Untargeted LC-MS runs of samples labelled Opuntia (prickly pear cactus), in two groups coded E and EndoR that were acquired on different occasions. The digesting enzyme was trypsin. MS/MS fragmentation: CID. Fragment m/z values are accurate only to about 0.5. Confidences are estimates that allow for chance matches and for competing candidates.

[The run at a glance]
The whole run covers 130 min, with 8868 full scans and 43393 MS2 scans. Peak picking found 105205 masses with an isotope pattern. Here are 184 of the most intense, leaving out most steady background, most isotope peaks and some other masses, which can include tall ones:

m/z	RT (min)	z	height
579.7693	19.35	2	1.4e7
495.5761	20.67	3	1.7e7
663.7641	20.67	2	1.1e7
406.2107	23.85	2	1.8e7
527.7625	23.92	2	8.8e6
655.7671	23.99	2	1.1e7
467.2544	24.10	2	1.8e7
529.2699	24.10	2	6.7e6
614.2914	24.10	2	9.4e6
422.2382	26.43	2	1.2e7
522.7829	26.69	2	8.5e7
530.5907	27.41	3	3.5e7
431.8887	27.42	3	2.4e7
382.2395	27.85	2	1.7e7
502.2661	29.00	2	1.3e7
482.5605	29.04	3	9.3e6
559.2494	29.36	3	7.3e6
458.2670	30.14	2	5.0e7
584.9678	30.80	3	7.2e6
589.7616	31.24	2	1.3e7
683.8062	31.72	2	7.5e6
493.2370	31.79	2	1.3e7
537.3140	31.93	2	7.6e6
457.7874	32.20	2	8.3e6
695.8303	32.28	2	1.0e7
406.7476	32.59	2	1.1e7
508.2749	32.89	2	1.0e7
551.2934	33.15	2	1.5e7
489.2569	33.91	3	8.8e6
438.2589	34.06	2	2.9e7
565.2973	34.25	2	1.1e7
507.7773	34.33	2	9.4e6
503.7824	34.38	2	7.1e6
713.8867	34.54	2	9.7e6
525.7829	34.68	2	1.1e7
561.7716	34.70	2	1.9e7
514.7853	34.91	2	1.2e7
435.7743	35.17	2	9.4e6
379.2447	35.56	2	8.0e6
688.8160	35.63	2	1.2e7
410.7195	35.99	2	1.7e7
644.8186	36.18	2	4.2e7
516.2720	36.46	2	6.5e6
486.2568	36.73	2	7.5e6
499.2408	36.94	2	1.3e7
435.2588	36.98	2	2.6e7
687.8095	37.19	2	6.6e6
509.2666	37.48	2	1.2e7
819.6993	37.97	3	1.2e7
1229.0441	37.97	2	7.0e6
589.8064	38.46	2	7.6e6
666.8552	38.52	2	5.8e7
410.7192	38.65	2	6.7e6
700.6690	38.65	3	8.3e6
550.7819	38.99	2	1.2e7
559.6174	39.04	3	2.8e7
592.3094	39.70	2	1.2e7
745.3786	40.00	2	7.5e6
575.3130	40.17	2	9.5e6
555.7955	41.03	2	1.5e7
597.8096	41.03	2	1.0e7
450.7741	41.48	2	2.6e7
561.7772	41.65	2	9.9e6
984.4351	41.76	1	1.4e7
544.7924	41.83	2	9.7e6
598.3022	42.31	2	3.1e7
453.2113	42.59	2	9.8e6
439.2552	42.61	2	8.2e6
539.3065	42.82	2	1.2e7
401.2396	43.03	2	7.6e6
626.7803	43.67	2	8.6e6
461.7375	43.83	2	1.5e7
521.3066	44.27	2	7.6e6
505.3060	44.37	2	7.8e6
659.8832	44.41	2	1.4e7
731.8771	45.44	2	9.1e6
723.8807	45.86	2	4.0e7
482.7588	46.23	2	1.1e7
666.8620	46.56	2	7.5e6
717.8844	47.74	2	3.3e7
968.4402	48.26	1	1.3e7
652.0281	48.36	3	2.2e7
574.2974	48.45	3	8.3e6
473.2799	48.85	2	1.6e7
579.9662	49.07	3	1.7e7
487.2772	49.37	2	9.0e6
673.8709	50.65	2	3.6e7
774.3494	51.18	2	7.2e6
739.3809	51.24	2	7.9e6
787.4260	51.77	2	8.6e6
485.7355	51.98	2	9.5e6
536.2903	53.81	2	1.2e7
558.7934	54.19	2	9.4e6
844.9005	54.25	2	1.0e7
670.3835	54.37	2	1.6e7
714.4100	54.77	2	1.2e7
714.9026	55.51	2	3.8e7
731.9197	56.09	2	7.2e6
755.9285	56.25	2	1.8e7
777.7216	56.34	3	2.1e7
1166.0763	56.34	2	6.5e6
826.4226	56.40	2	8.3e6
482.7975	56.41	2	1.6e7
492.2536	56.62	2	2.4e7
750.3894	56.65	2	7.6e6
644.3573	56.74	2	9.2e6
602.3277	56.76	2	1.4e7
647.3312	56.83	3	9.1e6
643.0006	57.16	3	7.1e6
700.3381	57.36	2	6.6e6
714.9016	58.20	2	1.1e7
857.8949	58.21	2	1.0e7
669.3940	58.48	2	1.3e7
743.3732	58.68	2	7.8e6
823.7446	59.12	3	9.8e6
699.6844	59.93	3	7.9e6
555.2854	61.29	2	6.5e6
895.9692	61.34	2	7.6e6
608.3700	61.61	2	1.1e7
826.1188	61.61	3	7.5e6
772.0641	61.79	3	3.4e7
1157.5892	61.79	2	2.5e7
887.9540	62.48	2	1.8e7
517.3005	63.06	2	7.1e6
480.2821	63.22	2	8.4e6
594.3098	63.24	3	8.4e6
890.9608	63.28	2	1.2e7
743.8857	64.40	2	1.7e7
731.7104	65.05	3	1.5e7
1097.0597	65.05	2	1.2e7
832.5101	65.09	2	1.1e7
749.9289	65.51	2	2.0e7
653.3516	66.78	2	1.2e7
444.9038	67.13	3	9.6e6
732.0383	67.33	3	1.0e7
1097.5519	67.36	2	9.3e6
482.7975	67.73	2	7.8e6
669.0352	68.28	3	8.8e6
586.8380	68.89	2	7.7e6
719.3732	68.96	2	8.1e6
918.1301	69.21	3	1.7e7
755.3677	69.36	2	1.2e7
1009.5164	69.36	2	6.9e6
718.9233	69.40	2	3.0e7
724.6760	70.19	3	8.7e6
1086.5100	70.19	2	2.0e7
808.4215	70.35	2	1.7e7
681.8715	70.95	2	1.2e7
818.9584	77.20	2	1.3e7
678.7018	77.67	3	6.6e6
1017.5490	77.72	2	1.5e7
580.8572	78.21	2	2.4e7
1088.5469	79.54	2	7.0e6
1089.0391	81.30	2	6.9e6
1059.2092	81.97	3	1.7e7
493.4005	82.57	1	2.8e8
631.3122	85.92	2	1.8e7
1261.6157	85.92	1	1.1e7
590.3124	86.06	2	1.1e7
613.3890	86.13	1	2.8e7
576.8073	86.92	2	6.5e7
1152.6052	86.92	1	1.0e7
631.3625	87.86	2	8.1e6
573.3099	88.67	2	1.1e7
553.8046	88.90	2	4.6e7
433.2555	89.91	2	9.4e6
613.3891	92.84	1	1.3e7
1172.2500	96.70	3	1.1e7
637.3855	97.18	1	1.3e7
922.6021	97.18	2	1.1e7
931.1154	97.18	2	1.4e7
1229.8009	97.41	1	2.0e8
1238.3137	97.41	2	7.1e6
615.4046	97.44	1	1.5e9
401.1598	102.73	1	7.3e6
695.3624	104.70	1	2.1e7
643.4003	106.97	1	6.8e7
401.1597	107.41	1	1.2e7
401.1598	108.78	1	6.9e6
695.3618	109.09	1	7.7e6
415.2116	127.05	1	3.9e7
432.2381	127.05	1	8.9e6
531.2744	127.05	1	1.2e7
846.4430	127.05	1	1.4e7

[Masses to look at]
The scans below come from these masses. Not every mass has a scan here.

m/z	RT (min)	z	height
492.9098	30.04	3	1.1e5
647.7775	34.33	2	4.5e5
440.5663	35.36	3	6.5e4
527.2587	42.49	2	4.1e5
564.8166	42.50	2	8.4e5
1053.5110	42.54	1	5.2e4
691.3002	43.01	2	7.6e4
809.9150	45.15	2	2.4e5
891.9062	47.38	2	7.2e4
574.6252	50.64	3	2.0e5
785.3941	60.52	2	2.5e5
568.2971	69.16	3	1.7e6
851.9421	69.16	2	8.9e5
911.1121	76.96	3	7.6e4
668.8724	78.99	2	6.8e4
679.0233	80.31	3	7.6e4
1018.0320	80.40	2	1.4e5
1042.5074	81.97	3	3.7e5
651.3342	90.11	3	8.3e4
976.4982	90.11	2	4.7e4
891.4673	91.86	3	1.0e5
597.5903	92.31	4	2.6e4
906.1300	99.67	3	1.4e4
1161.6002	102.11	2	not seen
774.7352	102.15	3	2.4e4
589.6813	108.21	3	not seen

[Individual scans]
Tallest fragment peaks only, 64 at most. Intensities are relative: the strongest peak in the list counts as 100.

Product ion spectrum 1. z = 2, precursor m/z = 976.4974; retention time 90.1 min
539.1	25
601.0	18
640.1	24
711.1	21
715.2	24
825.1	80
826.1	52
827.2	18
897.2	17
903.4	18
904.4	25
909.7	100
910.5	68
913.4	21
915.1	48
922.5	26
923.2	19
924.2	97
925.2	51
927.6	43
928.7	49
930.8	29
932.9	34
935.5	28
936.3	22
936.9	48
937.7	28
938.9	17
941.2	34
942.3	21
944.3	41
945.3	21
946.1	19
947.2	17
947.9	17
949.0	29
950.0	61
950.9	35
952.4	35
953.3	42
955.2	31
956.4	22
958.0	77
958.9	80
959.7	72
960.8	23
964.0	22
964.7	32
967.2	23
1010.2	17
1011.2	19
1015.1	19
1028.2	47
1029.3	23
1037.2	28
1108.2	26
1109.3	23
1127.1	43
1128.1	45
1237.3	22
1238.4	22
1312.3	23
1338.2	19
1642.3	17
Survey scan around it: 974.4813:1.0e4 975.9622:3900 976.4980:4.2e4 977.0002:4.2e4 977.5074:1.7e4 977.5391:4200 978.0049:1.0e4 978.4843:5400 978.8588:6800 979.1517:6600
Sequence: TEEELIEAIVNATTGAYK, 0.90
Assigned peaks:
539.1: y5
640.1: y6
711.1: y7
715.2: b6
825.1: y8
826.1: y8 iso1
897.2: b8-H2O
915.1: b8
924.2: y9
925.2: y9 iso1
967.2: p-H2O 2+
1010.2: b9-H2O
1028.2: b9
1029.3: b9 iso1
1037.2: y10
1108.2: y11
1127.1: b10
1237.3: y12
1238.4: y12 iso1
1312.3: b12

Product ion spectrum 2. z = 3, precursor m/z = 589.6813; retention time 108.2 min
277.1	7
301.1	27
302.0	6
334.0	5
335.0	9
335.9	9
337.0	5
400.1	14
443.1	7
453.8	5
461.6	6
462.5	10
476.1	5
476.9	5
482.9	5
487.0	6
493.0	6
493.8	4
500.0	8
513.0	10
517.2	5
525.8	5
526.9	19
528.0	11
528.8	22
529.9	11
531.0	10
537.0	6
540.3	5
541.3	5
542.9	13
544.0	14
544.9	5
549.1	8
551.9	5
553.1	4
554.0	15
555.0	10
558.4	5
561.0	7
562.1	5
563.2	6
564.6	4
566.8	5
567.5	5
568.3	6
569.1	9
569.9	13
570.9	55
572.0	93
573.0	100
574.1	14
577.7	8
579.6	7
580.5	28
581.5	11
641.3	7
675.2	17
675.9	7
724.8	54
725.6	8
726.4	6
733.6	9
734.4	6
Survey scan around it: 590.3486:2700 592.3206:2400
Sequence: VDAAAALLELLLSSVPGK, 0.40 / another sequence or form, 0.60
Assigned peaks:
301.1: y3
400.1: y4
724.8: b15-H2O 2+

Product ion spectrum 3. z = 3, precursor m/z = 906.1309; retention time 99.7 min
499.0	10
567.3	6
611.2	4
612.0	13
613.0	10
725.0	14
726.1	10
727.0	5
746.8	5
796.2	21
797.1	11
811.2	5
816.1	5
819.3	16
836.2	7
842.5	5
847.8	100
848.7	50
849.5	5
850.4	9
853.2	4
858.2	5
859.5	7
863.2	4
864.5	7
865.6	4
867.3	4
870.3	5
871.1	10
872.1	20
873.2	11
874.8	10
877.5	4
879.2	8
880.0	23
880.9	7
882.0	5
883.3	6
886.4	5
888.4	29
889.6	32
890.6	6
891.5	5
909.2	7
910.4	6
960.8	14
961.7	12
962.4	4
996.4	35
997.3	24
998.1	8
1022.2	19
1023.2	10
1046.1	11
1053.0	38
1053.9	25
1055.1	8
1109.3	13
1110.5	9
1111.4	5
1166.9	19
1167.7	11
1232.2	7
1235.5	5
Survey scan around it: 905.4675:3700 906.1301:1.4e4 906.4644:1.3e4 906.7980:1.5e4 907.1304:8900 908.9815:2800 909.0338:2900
Sequence: [+27.9949]-NLQDIIAILGM[+15.9949]DELSEDDKLTVAR, 0.35 / another sequence or form, 0.65
Assigned peaks:
499.0: b4
612.0: b5
725.0: b6
796.2: b7
797.1: b7 iso1
819.3: y14 2+
847.8: y15 2+
909.2: b8
960.8: y17 2+
996.4: y18 2+
1022.2: b9
1023.2: b9 iso1
1046.1: y9
1053.0: y19 2+
1109.3: y20 2+
1166.9: y21 2+

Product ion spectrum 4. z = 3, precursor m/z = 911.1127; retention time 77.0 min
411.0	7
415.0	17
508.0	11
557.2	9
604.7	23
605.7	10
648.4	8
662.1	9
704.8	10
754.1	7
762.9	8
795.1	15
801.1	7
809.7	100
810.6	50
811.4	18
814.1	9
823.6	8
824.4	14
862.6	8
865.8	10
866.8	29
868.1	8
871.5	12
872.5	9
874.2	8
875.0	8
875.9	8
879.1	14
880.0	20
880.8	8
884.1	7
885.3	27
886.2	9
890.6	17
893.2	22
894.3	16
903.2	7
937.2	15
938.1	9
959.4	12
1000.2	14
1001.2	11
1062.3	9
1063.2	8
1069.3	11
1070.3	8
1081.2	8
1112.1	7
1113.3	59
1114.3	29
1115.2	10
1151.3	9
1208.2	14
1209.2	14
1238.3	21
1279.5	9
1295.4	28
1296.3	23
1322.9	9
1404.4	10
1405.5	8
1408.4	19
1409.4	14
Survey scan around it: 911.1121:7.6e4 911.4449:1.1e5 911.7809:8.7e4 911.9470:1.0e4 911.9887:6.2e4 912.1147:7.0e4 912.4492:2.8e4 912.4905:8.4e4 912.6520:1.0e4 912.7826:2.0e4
Sequence: THAYEIVWIPVVDPSTQWTDAM[+15.9949]R, 0.99
Assigned peaks:
508.0: y4
557.2: b9 2+
604.7: y10 2+
662.1: y11 2+
704.8: b12 2+
795.1: y6
809.7: y14 2+
814.1: b7
959.4: y16 2+
1000.2: b8
1001.2: b8 iso1
1113.3: b9
1114.3: b9 iso1
1208.2: y10
1408.4: b12
1409.4: b12 iso1

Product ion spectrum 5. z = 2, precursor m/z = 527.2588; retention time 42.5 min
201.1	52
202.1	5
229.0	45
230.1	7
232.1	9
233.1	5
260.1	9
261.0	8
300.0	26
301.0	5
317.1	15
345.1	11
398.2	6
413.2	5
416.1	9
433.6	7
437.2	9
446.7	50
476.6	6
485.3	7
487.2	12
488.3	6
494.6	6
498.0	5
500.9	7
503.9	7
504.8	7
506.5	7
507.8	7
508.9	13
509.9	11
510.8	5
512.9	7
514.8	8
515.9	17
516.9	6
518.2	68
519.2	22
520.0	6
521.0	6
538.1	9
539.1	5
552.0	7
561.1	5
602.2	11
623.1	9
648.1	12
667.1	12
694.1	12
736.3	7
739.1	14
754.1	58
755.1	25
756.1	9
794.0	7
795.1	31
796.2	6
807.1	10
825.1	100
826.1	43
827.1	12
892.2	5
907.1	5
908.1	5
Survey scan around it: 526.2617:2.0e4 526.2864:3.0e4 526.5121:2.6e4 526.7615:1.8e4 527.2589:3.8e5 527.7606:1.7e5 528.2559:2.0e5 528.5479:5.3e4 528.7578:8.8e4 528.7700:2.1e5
Sequence: DLASEYDIK, 0.99
Assigned peaks:
201.1: a2
229.0: b2
260.1: y2
300.0: b3
413.2: y7 2+
498.0: b5-H2O
515.9: b5
516.9: b5 iso1
518.2: p-H2O 2+
538.1: y4
667.1: y5
736.3: y6-H2O
754.1: y6
755.1: y6 iso1
794.0: b7
807.1: y7-H2O
825.1: y7
826.1: y7 iso1
907.1: b8

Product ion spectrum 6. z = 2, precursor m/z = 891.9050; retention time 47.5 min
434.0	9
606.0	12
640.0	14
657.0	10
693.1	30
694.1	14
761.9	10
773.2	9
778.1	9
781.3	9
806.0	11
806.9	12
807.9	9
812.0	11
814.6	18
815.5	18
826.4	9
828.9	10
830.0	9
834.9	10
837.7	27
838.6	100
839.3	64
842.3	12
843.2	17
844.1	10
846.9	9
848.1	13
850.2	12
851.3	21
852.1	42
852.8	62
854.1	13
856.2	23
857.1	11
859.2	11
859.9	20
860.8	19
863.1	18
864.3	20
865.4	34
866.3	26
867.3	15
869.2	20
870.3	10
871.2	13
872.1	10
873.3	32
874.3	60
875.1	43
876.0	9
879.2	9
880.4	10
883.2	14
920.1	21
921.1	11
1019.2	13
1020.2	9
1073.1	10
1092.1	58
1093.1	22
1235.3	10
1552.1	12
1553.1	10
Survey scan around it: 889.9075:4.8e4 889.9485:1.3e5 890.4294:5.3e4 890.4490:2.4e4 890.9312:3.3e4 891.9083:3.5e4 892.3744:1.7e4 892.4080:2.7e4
Sequence: FLGDDSEVNLSGDGTEK, 0.90
Assigned peaks:
434.0: y4
606.0: y6
693.1: y7
694.1: y7 iso1
761.9: y15 2+
806.0: y8
863.1: b8
920.1: y9
921.1: y9 iso1
1019.2: y10
1020.2: y10 iso1
1235.3: y12

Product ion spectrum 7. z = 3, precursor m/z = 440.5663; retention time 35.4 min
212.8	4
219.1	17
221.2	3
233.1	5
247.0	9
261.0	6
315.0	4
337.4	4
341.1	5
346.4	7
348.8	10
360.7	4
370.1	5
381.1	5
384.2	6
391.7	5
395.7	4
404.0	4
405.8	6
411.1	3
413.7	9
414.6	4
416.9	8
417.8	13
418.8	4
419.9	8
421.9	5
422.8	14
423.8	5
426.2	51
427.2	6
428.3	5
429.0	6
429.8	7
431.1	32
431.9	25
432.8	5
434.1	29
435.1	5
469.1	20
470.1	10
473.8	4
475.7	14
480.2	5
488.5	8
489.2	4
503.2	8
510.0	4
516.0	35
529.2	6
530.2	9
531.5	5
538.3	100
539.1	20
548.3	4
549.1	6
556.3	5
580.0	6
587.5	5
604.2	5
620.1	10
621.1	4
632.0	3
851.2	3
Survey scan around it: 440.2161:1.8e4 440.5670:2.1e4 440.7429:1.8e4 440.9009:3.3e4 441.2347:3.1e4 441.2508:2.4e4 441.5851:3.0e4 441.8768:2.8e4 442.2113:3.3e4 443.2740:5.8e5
Sequence: KLQVPDEEFSK, 0.25 / another sequence or form, 0.75
Assigned peaks:
381.1: y3
426.2: y7 2+
469.1: b4
475.7: y8 2+

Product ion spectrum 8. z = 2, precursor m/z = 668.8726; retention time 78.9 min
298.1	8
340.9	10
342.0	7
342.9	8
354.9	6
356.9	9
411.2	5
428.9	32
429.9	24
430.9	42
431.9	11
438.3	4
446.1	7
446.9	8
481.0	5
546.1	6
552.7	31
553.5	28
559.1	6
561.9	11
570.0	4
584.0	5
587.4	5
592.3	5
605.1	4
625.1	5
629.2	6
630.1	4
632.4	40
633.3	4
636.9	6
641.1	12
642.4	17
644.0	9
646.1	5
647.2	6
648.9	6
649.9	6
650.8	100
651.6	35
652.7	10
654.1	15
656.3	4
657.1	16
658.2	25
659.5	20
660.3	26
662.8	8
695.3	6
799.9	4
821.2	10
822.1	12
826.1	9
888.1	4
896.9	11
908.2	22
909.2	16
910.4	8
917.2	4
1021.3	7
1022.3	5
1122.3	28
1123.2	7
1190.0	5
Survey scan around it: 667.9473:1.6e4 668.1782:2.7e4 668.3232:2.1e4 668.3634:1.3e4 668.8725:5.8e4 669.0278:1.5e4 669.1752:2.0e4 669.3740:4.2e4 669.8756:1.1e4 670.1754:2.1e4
Sequence: ITTLSDFIDAIK, 0.95
Assigned peaks:
298.1: b3-H2O
428.9: b4
446.1: y4
552.7: y10-H2O 2+
559.1: y5
561.9: y10 2+
821.2: y7
908.2: y8
909.2: y8 iso1
1021.3: y9
1022.3: y9 iso1
1122.3: y10
1123.2: y10 iso1

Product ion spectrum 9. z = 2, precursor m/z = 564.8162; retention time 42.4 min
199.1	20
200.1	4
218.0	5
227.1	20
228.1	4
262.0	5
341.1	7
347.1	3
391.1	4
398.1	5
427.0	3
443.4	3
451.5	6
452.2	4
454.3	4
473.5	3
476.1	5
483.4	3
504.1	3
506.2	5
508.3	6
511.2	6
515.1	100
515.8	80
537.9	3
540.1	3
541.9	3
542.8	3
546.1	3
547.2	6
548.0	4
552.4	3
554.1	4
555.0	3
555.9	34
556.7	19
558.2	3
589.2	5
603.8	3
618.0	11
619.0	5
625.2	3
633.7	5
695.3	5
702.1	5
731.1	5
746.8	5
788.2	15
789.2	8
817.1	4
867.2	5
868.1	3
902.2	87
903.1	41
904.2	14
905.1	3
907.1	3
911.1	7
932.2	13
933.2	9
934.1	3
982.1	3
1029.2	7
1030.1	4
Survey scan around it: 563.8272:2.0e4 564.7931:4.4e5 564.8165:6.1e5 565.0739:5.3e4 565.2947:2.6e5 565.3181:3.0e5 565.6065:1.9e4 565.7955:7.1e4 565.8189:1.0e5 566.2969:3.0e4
Sequence: IINGLNLEDK, 0.99
Assigned peaks:
199.1: a2
227.1: b2
262.0: y2
341.1: b3
391.1: y3
398.1: b4
504.1: y4
511.2: b5
555.9: p-H2O 2+
618.0: y5
619.0: y5 iso1
625.2: b6
731.1: y6
788.2: y7
789.2: y7 iso1
867.2: b8
868.1: b8 iso1
902.2: y8
903.1: y8 iso1

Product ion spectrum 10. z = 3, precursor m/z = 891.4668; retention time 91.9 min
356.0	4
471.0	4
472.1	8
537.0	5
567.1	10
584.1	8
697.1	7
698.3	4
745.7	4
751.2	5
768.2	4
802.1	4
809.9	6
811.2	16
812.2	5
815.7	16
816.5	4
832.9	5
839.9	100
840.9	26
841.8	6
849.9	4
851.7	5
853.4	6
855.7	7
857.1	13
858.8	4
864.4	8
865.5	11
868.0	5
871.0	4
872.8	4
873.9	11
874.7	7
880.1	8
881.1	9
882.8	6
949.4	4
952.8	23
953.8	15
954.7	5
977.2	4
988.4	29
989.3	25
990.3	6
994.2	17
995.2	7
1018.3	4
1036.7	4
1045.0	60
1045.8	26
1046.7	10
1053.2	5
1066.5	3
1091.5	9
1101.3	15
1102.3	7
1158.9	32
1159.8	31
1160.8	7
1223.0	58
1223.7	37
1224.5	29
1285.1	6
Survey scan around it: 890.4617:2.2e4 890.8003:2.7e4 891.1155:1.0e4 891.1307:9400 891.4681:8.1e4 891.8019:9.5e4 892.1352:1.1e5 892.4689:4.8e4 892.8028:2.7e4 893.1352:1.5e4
Sequence: NLQDIIAILGMDELSEDDKLTVAR, 0.99
Assigned peaks:
356.0: b3
471.0: b4
567.1: b5-NH3 or y10 2+
584.1: b5
745.7: y13 2+
751.2: b7-NH3
768.2: b7
811.2: y14 2+
815.7: y22 3+
839.9: y15 2+
881.1: b8
952.8: y17 2+
988.4: y18 2+
994.2: b9
995.2: b9 iso1
1045.0: y19 2+
1101.3: y20 2+
1158.9: y21 2+
1223.0: y22 2+

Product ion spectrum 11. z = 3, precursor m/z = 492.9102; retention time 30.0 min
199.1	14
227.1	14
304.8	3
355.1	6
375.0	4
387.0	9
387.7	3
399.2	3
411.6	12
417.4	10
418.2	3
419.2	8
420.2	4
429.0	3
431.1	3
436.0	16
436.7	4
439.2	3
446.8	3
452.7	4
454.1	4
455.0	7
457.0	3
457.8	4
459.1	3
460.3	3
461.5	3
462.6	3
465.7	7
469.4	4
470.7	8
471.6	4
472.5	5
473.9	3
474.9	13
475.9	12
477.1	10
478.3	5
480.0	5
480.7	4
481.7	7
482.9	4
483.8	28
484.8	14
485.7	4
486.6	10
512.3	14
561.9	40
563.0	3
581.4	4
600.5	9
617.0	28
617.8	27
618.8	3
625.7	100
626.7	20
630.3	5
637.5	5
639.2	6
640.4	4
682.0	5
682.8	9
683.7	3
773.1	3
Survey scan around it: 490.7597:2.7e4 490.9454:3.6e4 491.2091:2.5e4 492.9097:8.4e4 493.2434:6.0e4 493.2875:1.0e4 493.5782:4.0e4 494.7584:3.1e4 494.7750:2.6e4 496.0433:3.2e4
Sequence: ILQVADM[+15.9949]HYADGK, 0.90
Assigned peaks:
199.1: a2
227.1: b2
355.1: b3
512.3: y9 2+
561.9: y10 2+
617.0: y11-H2O 2+
625.7: y11 2+
682.8: y12 2+

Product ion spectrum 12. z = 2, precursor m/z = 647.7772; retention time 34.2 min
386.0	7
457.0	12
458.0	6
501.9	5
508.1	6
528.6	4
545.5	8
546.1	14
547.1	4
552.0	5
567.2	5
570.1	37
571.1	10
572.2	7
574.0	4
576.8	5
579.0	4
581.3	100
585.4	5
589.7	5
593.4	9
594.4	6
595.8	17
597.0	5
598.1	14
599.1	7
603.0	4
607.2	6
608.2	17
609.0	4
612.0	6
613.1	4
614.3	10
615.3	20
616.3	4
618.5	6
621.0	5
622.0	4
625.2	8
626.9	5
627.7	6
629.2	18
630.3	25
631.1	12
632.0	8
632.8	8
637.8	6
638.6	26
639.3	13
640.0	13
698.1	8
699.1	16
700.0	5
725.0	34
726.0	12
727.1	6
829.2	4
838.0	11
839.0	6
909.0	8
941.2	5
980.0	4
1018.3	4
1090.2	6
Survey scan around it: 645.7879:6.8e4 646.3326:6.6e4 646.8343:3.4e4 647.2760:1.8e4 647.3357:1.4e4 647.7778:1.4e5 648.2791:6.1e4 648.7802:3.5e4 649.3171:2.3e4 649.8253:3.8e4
Sequence: AAATAALEEM[+15.9949]DAD, 0.99
Assigned peaks:
386.0: b5
457.0: b6
552.0: b7-H2O
570.1: b7
571.1: b7 iso1
595.8: y5
597.0: y5 iso1
638.6: p-H2O 2+
699.1: b8
700.0: b8 iso1
725.0: y6
726.0: y6 iso1
838.0: y7
839.0: y7 iso1
1090.2: b11

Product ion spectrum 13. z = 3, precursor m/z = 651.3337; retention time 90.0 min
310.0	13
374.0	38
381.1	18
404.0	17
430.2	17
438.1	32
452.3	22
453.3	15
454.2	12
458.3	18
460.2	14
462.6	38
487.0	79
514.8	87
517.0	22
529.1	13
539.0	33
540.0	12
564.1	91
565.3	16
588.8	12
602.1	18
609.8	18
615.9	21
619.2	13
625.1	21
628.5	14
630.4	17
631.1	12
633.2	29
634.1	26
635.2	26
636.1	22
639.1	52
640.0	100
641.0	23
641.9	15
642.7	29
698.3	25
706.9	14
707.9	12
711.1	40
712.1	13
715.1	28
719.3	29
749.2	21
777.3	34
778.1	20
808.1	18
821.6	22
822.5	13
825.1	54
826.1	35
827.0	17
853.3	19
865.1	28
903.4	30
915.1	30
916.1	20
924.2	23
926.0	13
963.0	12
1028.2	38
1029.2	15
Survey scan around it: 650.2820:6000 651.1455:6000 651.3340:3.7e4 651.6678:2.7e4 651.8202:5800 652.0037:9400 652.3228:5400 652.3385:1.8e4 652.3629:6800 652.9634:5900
Same neutral mass as scan 1, in a different charge state and at about the same time. Shared peaks include scan 1's b6, b8, b9, y5, y6, y7, y8 and y9.
Sequence: TEEELIEAIVNATTGAYK, 0.99
Assigned peaks:
310.0: y2
381.1: y3
438.1: y4
462.6: y9 2+
514.8: b9 2+
539.0: y5
540.0: y5 iso1
564.1: b10 2+
602.1: b5
619.2: y12 2+
640.0: y6
641.0: y6 iso1
711.1: y7
712.1: y7 iso1
715.1: b6
777.3: b15-H2O 2+
808.1: y8-NH3
821.6: b16 2+
825.1: y8
826.1: y8 iso1
903.4: b17 2+
915.1: b8
916.1: b8 iso1
924.2: y9
926.0: y17 2+
1028.2: b9
1029.2: b9 iso1

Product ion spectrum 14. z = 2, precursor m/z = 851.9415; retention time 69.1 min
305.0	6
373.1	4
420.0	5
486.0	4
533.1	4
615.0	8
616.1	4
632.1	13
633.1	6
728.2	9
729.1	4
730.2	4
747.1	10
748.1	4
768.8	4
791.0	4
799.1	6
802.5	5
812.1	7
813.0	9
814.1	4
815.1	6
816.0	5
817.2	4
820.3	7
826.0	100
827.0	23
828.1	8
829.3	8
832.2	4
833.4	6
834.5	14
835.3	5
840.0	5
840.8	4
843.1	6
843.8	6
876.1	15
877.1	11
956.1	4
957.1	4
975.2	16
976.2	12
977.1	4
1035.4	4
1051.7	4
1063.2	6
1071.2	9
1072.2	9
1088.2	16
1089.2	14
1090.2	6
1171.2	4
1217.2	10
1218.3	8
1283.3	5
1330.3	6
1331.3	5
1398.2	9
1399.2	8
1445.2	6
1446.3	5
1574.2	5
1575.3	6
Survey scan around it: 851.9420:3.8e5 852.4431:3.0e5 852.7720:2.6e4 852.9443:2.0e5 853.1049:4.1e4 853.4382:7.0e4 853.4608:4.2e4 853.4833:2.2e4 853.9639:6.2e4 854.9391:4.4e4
Sequence: KEDLELVEDVLDSAK, 0.99
Assigned peaks:
305.0: y3
420.0: y4
486.0: b4
533.1: y5
615.0: b5
616.1: b5 iso1
632.1: y6
633.1: y6 iso1
728.2: b6
747.1: y7
748.1: y7 iso1
876.1: y8
877.1: y8 iso1
956.1: b8
975.2: y9
976.2: y9 iso1
1071.2: b9
1088.2: y10
1089.2: y10 iso1
1217.2: y11
1218.3: y11 iso1
1283.3: b11

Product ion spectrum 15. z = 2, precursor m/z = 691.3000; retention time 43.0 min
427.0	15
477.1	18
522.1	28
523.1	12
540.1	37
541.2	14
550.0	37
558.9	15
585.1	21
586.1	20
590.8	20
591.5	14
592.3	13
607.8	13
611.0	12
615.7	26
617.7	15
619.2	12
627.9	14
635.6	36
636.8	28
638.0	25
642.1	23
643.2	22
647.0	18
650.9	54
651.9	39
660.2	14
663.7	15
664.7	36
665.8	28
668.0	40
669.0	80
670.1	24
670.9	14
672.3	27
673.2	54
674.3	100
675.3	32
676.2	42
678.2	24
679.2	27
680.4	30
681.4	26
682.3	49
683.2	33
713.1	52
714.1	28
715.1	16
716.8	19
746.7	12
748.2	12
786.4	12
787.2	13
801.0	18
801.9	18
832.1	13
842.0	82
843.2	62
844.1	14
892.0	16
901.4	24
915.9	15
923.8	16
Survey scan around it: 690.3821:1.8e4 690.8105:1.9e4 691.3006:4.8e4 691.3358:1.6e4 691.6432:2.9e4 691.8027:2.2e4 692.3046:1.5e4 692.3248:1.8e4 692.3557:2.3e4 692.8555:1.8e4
Sequence: [-17.0265]-QVDTIEYC[+57.0215]NEK, 0.35 / another sequence or form, 0.65
Assigned peaks:
427.0: b4
522.1: b5-H2O
523.1: b5-H2O iso1
540.1: b5
541.2: b5 iso1
550.0: y4
635.6: y10 2+
669.0: b6
670.1: b6 iso1
682.3: p-H2O 2+
713.1: y5
714.1: y5 iso1
832.1: b7
842.0: y6

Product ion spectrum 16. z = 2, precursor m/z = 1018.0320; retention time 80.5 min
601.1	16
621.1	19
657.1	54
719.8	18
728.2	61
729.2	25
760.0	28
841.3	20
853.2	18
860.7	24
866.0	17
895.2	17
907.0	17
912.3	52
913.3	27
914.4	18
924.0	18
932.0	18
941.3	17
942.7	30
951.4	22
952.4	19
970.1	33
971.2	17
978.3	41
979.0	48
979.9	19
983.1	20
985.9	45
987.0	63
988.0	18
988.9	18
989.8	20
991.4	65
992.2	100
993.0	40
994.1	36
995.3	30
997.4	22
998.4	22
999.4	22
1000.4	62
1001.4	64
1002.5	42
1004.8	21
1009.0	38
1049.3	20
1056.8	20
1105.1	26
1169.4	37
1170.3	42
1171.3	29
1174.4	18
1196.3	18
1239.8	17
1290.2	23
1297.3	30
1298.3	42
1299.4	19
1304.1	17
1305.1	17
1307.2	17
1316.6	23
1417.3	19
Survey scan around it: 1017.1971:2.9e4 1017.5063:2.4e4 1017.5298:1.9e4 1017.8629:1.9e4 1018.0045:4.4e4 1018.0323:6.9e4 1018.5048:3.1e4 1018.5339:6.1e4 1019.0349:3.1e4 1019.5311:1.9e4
Sequence: M[+15.9949]FNDDVQGTVAIAGLLGAVK, 0.90
Assigned peaks:
657.1: y7
728.2: y8
729.2: y8 iso1
841.3: y9
866.0: b7
895.2: a8 or y10-NH3
912.3: y10
913.3: y10 iso1
1009.0: p-H2O 2+
1169.4: y13
1297.3: y14
1307.2: b12
1417.3: b14-H2O

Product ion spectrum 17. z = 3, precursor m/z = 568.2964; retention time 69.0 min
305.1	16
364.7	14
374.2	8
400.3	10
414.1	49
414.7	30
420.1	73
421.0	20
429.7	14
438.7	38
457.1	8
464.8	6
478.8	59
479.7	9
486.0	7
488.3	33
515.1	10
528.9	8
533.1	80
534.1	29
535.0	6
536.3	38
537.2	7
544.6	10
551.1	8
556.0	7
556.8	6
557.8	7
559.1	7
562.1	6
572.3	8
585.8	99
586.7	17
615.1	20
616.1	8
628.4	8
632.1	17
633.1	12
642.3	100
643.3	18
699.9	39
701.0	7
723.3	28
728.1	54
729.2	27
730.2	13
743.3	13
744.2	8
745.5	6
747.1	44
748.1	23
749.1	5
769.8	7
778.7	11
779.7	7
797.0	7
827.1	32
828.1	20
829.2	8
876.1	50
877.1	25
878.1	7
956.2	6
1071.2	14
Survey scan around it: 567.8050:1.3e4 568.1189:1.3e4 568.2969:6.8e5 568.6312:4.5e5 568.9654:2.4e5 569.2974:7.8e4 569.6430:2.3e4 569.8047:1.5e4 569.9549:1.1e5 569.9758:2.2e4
The same neutral mass as scan 14, at another charge and at about the same time. The peaks in common include scan 14's b8, b9, y3, y4, y5, y6, y7 and y8.
Sequence: KEDLELVEDVLDSAK, 0.99
Assigned peaks:
305.1: y3
364.7: b6 2+
374.2: y7 2+
414.1: b7 2+
420.1: y4
421.0: y4 iso1
429.7: y8-H2O 2+
438.7: y8 2+
478.8: b8 2+
486.0: b4
488.3: y9 2+
515.1: y5-H2O
533.1: y5
534.1: y5 iso1
536.3: b9 2+
544.6: y10 2+
585.8: b10 2+
615.1: b5
616.1: b5 iso1
632.1: y6
642.3: b11 2+
699.9: b12 2+
723.3: y13 2+
728.1: b6
729.2: b6 iso1
743.3: b13 2+
747.1: y7
748.1: y7 iso1
769.8: b14-H2O 2+
778.7: b14 2+ or y14-H2O 2+
827.1: b7
828.1: b7 iso1
876.1: y8
877.1: y8 iso1
956.2: b8
1071.2: b9

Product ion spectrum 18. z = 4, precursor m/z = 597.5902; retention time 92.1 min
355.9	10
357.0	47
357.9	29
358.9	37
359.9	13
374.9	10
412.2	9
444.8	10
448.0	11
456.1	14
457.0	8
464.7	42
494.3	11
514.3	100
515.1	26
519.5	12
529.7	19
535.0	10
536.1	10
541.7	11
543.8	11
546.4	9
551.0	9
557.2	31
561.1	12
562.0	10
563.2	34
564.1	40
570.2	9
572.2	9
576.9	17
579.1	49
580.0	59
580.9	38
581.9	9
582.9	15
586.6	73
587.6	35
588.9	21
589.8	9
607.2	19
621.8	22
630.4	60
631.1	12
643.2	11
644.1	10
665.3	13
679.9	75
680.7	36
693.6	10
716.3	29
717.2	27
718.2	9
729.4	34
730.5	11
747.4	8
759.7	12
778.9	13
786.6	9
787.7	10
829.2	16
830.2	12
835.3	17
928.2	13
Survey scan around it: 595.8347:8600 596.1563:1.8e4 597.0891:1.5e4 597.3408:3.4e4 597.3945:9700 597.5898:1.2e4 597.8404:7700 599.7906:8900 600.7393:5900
Sequence: [-17.0265]-QNTIVFLETGSGKTLIAVMLLR, 0.90
Assigned peaks:
514.3: y4-H2O
515.1: y4-H2O iso1
679.9: y13 2+ or b13 2+

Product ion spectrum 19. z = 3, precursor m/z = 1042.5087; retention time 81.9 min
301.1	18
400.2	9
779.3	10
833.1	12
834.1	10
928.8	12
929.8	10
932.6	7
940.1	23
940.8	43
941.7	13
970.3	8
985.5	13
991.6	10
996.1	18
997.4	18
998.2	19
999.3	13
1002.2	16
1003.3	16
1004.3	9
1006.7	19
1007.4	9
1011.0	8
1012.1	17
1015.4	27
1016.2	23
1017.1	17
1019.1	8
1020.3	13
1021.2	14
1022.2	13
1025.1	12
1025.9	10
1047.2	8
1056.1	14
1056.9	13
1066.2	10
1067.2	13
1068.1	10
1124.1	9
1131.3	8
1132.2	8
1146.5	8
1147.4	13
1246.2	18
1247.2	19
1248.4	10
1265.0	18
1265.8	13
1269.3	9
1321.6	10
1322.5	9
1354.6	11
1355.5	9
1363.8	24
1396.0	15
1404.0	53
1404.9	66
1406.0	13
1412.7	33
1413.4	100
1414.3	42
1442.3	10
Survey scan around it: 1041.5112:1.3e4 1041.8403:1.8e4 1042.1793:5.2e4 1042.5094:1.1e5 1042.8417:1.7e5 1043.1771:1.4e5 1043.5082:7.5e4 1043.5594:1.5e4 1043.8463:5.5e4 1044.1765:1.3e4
Sequence: GPLENLADHLADPVNNNAWSYATNFVPGK selected as M+1, 0.25 / GPLEN[+0.9840]LADHLADPVNNNAWSYATNFVPGK, 0.05 / GPLENLADHLADPVN[+0.9840]NNAWSYATNFVPGK, 0.05 / GPLENLADHLADPVNNNAWSYATN[+0.9840]FVPGK, 0.05 / another sequence or form, 0.60
Assigned peaks (best match):
301.1: y3
400.2: y4
833.1: y8
940.1: y17 2+
996.1: y9
997.4: y18 2+
1021.2: b19 2+
1066.2: y10-NH3
1131.3: b11
1146.5: b21 2+
1246.2: b12
1269.3: y11
1404.0: b26-NH3 2+ or b26-H2O 2+
1412.7: b26 2+
1442.3: b14

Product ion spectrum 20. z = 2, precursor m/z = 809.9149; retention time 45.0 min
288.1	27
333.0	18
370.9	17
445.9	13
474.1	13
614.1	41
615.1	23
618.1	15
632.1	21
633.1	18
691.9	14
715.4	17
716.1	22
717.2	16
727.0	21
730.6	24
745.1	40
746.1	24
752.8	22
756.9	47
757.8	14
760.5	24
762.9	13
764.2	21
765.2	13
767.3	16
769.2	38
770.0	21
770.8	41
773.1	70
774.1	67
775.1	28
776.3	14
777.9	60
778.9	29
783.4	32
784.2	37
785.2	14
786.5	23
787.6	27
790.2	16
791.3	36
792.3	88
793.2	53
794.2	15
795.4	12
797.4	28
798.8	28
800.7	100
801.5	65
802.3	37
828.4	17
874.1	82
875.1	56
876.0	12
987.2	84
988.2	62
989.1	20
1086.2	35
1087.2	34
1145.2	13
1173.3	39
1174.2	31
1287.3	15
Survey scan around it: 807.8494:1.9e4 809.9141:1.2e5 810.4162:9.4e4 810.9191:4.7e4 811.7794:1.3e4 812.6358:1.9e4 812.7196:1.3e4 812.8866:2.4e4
Sequence: M[+15.9949]GQLSVLTGNQGEIR, 0.99
Assigned peaks:
445.9: b4
614.1: b6-H2O
632.1: b6
716.1: y6
727.0: b7-H2O
745.1: b7
746.1: b7 iso1
773.1: y7
800.7: p-H2O 2+
874.1: y8
875.1: y8 iso1
987.2: y9
988.2: y9 iso1
1086.2: y10
1145.2: b11
1173.3: y11
1174.2: y11 iso1

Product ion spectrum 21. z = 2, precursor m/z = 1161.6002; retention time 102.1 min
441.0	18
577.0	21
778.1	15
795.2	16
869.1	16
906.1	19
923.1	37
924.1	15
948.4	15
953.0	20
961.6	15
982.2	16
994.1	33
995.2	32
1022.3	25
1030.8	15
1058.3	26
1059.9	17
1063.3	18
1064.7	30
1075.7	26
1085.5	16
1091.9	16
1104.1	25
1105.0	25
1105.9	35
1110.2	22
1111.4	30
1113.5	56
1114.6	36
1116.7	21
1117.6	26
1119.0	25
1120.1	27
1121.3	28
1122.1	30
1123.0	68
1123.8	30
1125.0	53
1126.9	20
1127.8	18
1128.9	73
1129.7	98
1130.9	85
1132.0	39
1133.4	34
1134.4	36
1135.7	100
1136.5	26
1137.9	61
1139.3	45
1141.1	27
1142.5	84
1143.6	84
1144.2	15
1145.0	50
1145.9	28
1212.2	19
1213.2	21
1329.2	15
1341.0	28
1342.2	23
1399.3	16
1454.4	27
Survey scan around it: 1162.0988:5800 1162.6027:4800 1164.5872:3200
Sequence: LELAQLAELEAFAQFASDLDK, 0.90
Assigned peaks:
795.2: y7
948.4: y17 2+
1105.0: y20 2+

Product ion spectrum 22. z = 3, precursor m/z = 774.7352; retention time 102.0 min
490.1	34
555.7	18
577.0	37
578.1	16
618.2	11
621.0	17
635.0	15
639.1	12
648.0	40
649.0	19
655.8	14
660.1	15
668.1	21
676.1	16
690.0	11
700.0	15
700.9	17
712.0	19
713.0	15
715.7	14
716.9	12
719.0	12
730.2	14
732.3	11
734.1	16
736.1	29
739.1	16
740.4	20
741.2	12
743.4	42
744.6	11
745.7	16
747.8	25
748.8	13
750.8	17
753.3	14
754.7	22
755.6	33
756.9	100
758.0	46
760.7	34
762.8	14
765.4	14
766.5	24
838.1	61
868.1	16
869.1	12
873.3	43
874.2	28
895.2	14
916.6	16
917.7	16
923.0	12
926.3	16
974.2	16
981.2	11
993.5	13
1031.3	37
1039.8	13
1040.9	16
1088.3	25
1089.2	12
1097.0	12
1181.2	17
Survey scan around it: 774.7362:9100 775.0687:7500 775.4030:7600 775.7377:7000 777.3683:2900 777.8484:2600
Sequence: LELAQLAELEAFAQFASDLDK, 0.99
Assigned peaks:
490.1: y4
555.7: b10 2+
577.0: y5
578.1: y5 iso1
648.0: y6
649.0: y6 iso1
668.1: b6
739.1: b7
838.1: b15 2+
868.1: b8
873.3: b16 2+
974.2: b18 2+
1031.3: b19 2+
1088.3: b20 2+

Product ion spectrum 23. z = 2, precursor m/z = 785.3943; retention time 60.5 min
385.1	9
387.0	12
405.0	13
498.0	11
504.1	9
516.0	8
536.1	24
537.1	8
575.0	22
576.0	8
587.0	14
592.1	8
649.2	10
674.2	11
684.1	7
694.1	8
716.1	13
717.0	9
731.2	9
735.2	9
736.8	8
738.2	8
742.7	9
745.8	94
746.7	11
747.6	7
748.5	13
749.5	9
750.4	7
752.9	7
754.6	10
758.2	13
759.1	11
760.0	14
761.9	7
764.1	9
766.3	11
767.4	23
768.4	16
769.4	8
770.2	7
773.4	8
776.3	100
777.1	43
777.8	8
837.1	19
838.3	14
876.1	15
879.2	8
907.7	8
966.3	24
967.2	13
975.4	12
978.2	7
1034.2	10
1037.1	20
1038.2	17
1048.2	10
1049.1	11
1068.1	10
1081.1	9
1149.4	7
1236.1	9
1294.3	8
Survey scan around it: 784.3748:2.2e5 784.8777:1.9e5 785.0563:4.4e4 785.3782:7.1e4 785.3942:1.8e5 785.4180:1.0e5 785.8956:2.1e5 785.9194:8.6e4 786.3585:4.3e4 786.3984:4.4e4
Sequence: QFGSLAEYVAVEEK, 0.99
Assigned peaks:
405.0: y3
504.1: y4
516.0: b5-NH3
575.0: y5
587.0: b6-NH3
674.2: y6
716.1: b7-NH3
776.3: p-H2O 2+
837.1: y7
879.2: b8-NH3
966.3: y8
967.2: y8 iso1
978.2: b9-NH3
1037.1: y9
1048.2: b10-H2O
1294.3: b12 or y12

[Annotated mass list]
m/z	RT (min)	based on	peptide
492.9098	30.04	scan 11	ILQVADM[+15.9949]HYADGK
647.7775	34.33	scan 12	AAATAALEEM[+15.9949]DAD
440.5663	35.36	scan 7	KLQVPDEEFSK (only a guess)
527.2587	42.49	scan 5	DLASEYDIK
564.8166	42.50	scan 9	IINGLNLEDK
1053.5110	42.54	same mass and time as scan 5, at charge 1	DLASEYDIK
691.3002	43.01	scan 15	[-17.0265]-QVDTIEYC[+57.0215]NEK (only a guess)
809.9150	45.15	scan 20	M[+15.9949]GQLSVLTGNQGEIR
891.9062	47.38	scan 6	FLGDDSEVNLSGDGTEK
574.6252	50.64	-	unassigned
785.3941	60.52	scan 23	QFGSLAEYVAVEEK
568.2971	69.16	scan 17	KEDLELVEDVLDSAK
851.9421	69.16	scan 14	KEDLELVEDVLDSAK
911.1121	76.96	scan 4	THAYEIVWIPVVDPSTQWTDAM[+15.9949]R
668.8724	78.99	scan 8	ITTLSDFIDAIK
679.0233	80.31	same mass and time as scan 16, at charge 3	M[+15.9949]FNDDVQGTVAIAGLLGAVK
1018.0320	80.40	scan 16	M[+15.9949]FNDDVQGTVAIAGLLGAVK
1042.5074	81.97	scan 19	GPLENLADHLADPVNNNAWSYATNFVPGK selected as M+1 (only a guess)
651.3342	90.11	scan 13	TEEELIEAIVNATTGAYK
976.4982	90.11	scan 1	TEEELIEAIVNATTGAYK
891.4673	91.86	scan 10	NLQDIIAILGMDELSEDDKLTVAR
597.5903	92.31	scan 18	[-17.0265]-QNTIVFLETGSGKTLIAVMLLR
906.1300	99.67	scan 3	[+27.9949]-NLQDIIAILGM[+15.9949]DELSEDDKLTVAR (only a guess)
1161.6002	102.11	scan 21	LELAQLAELEAFAQFASDLDK
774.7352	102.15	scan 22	LELAQLAELEAFAQFASDLDK
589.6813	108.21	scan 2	VDAAAALLELLLSSVPGK (only a guess)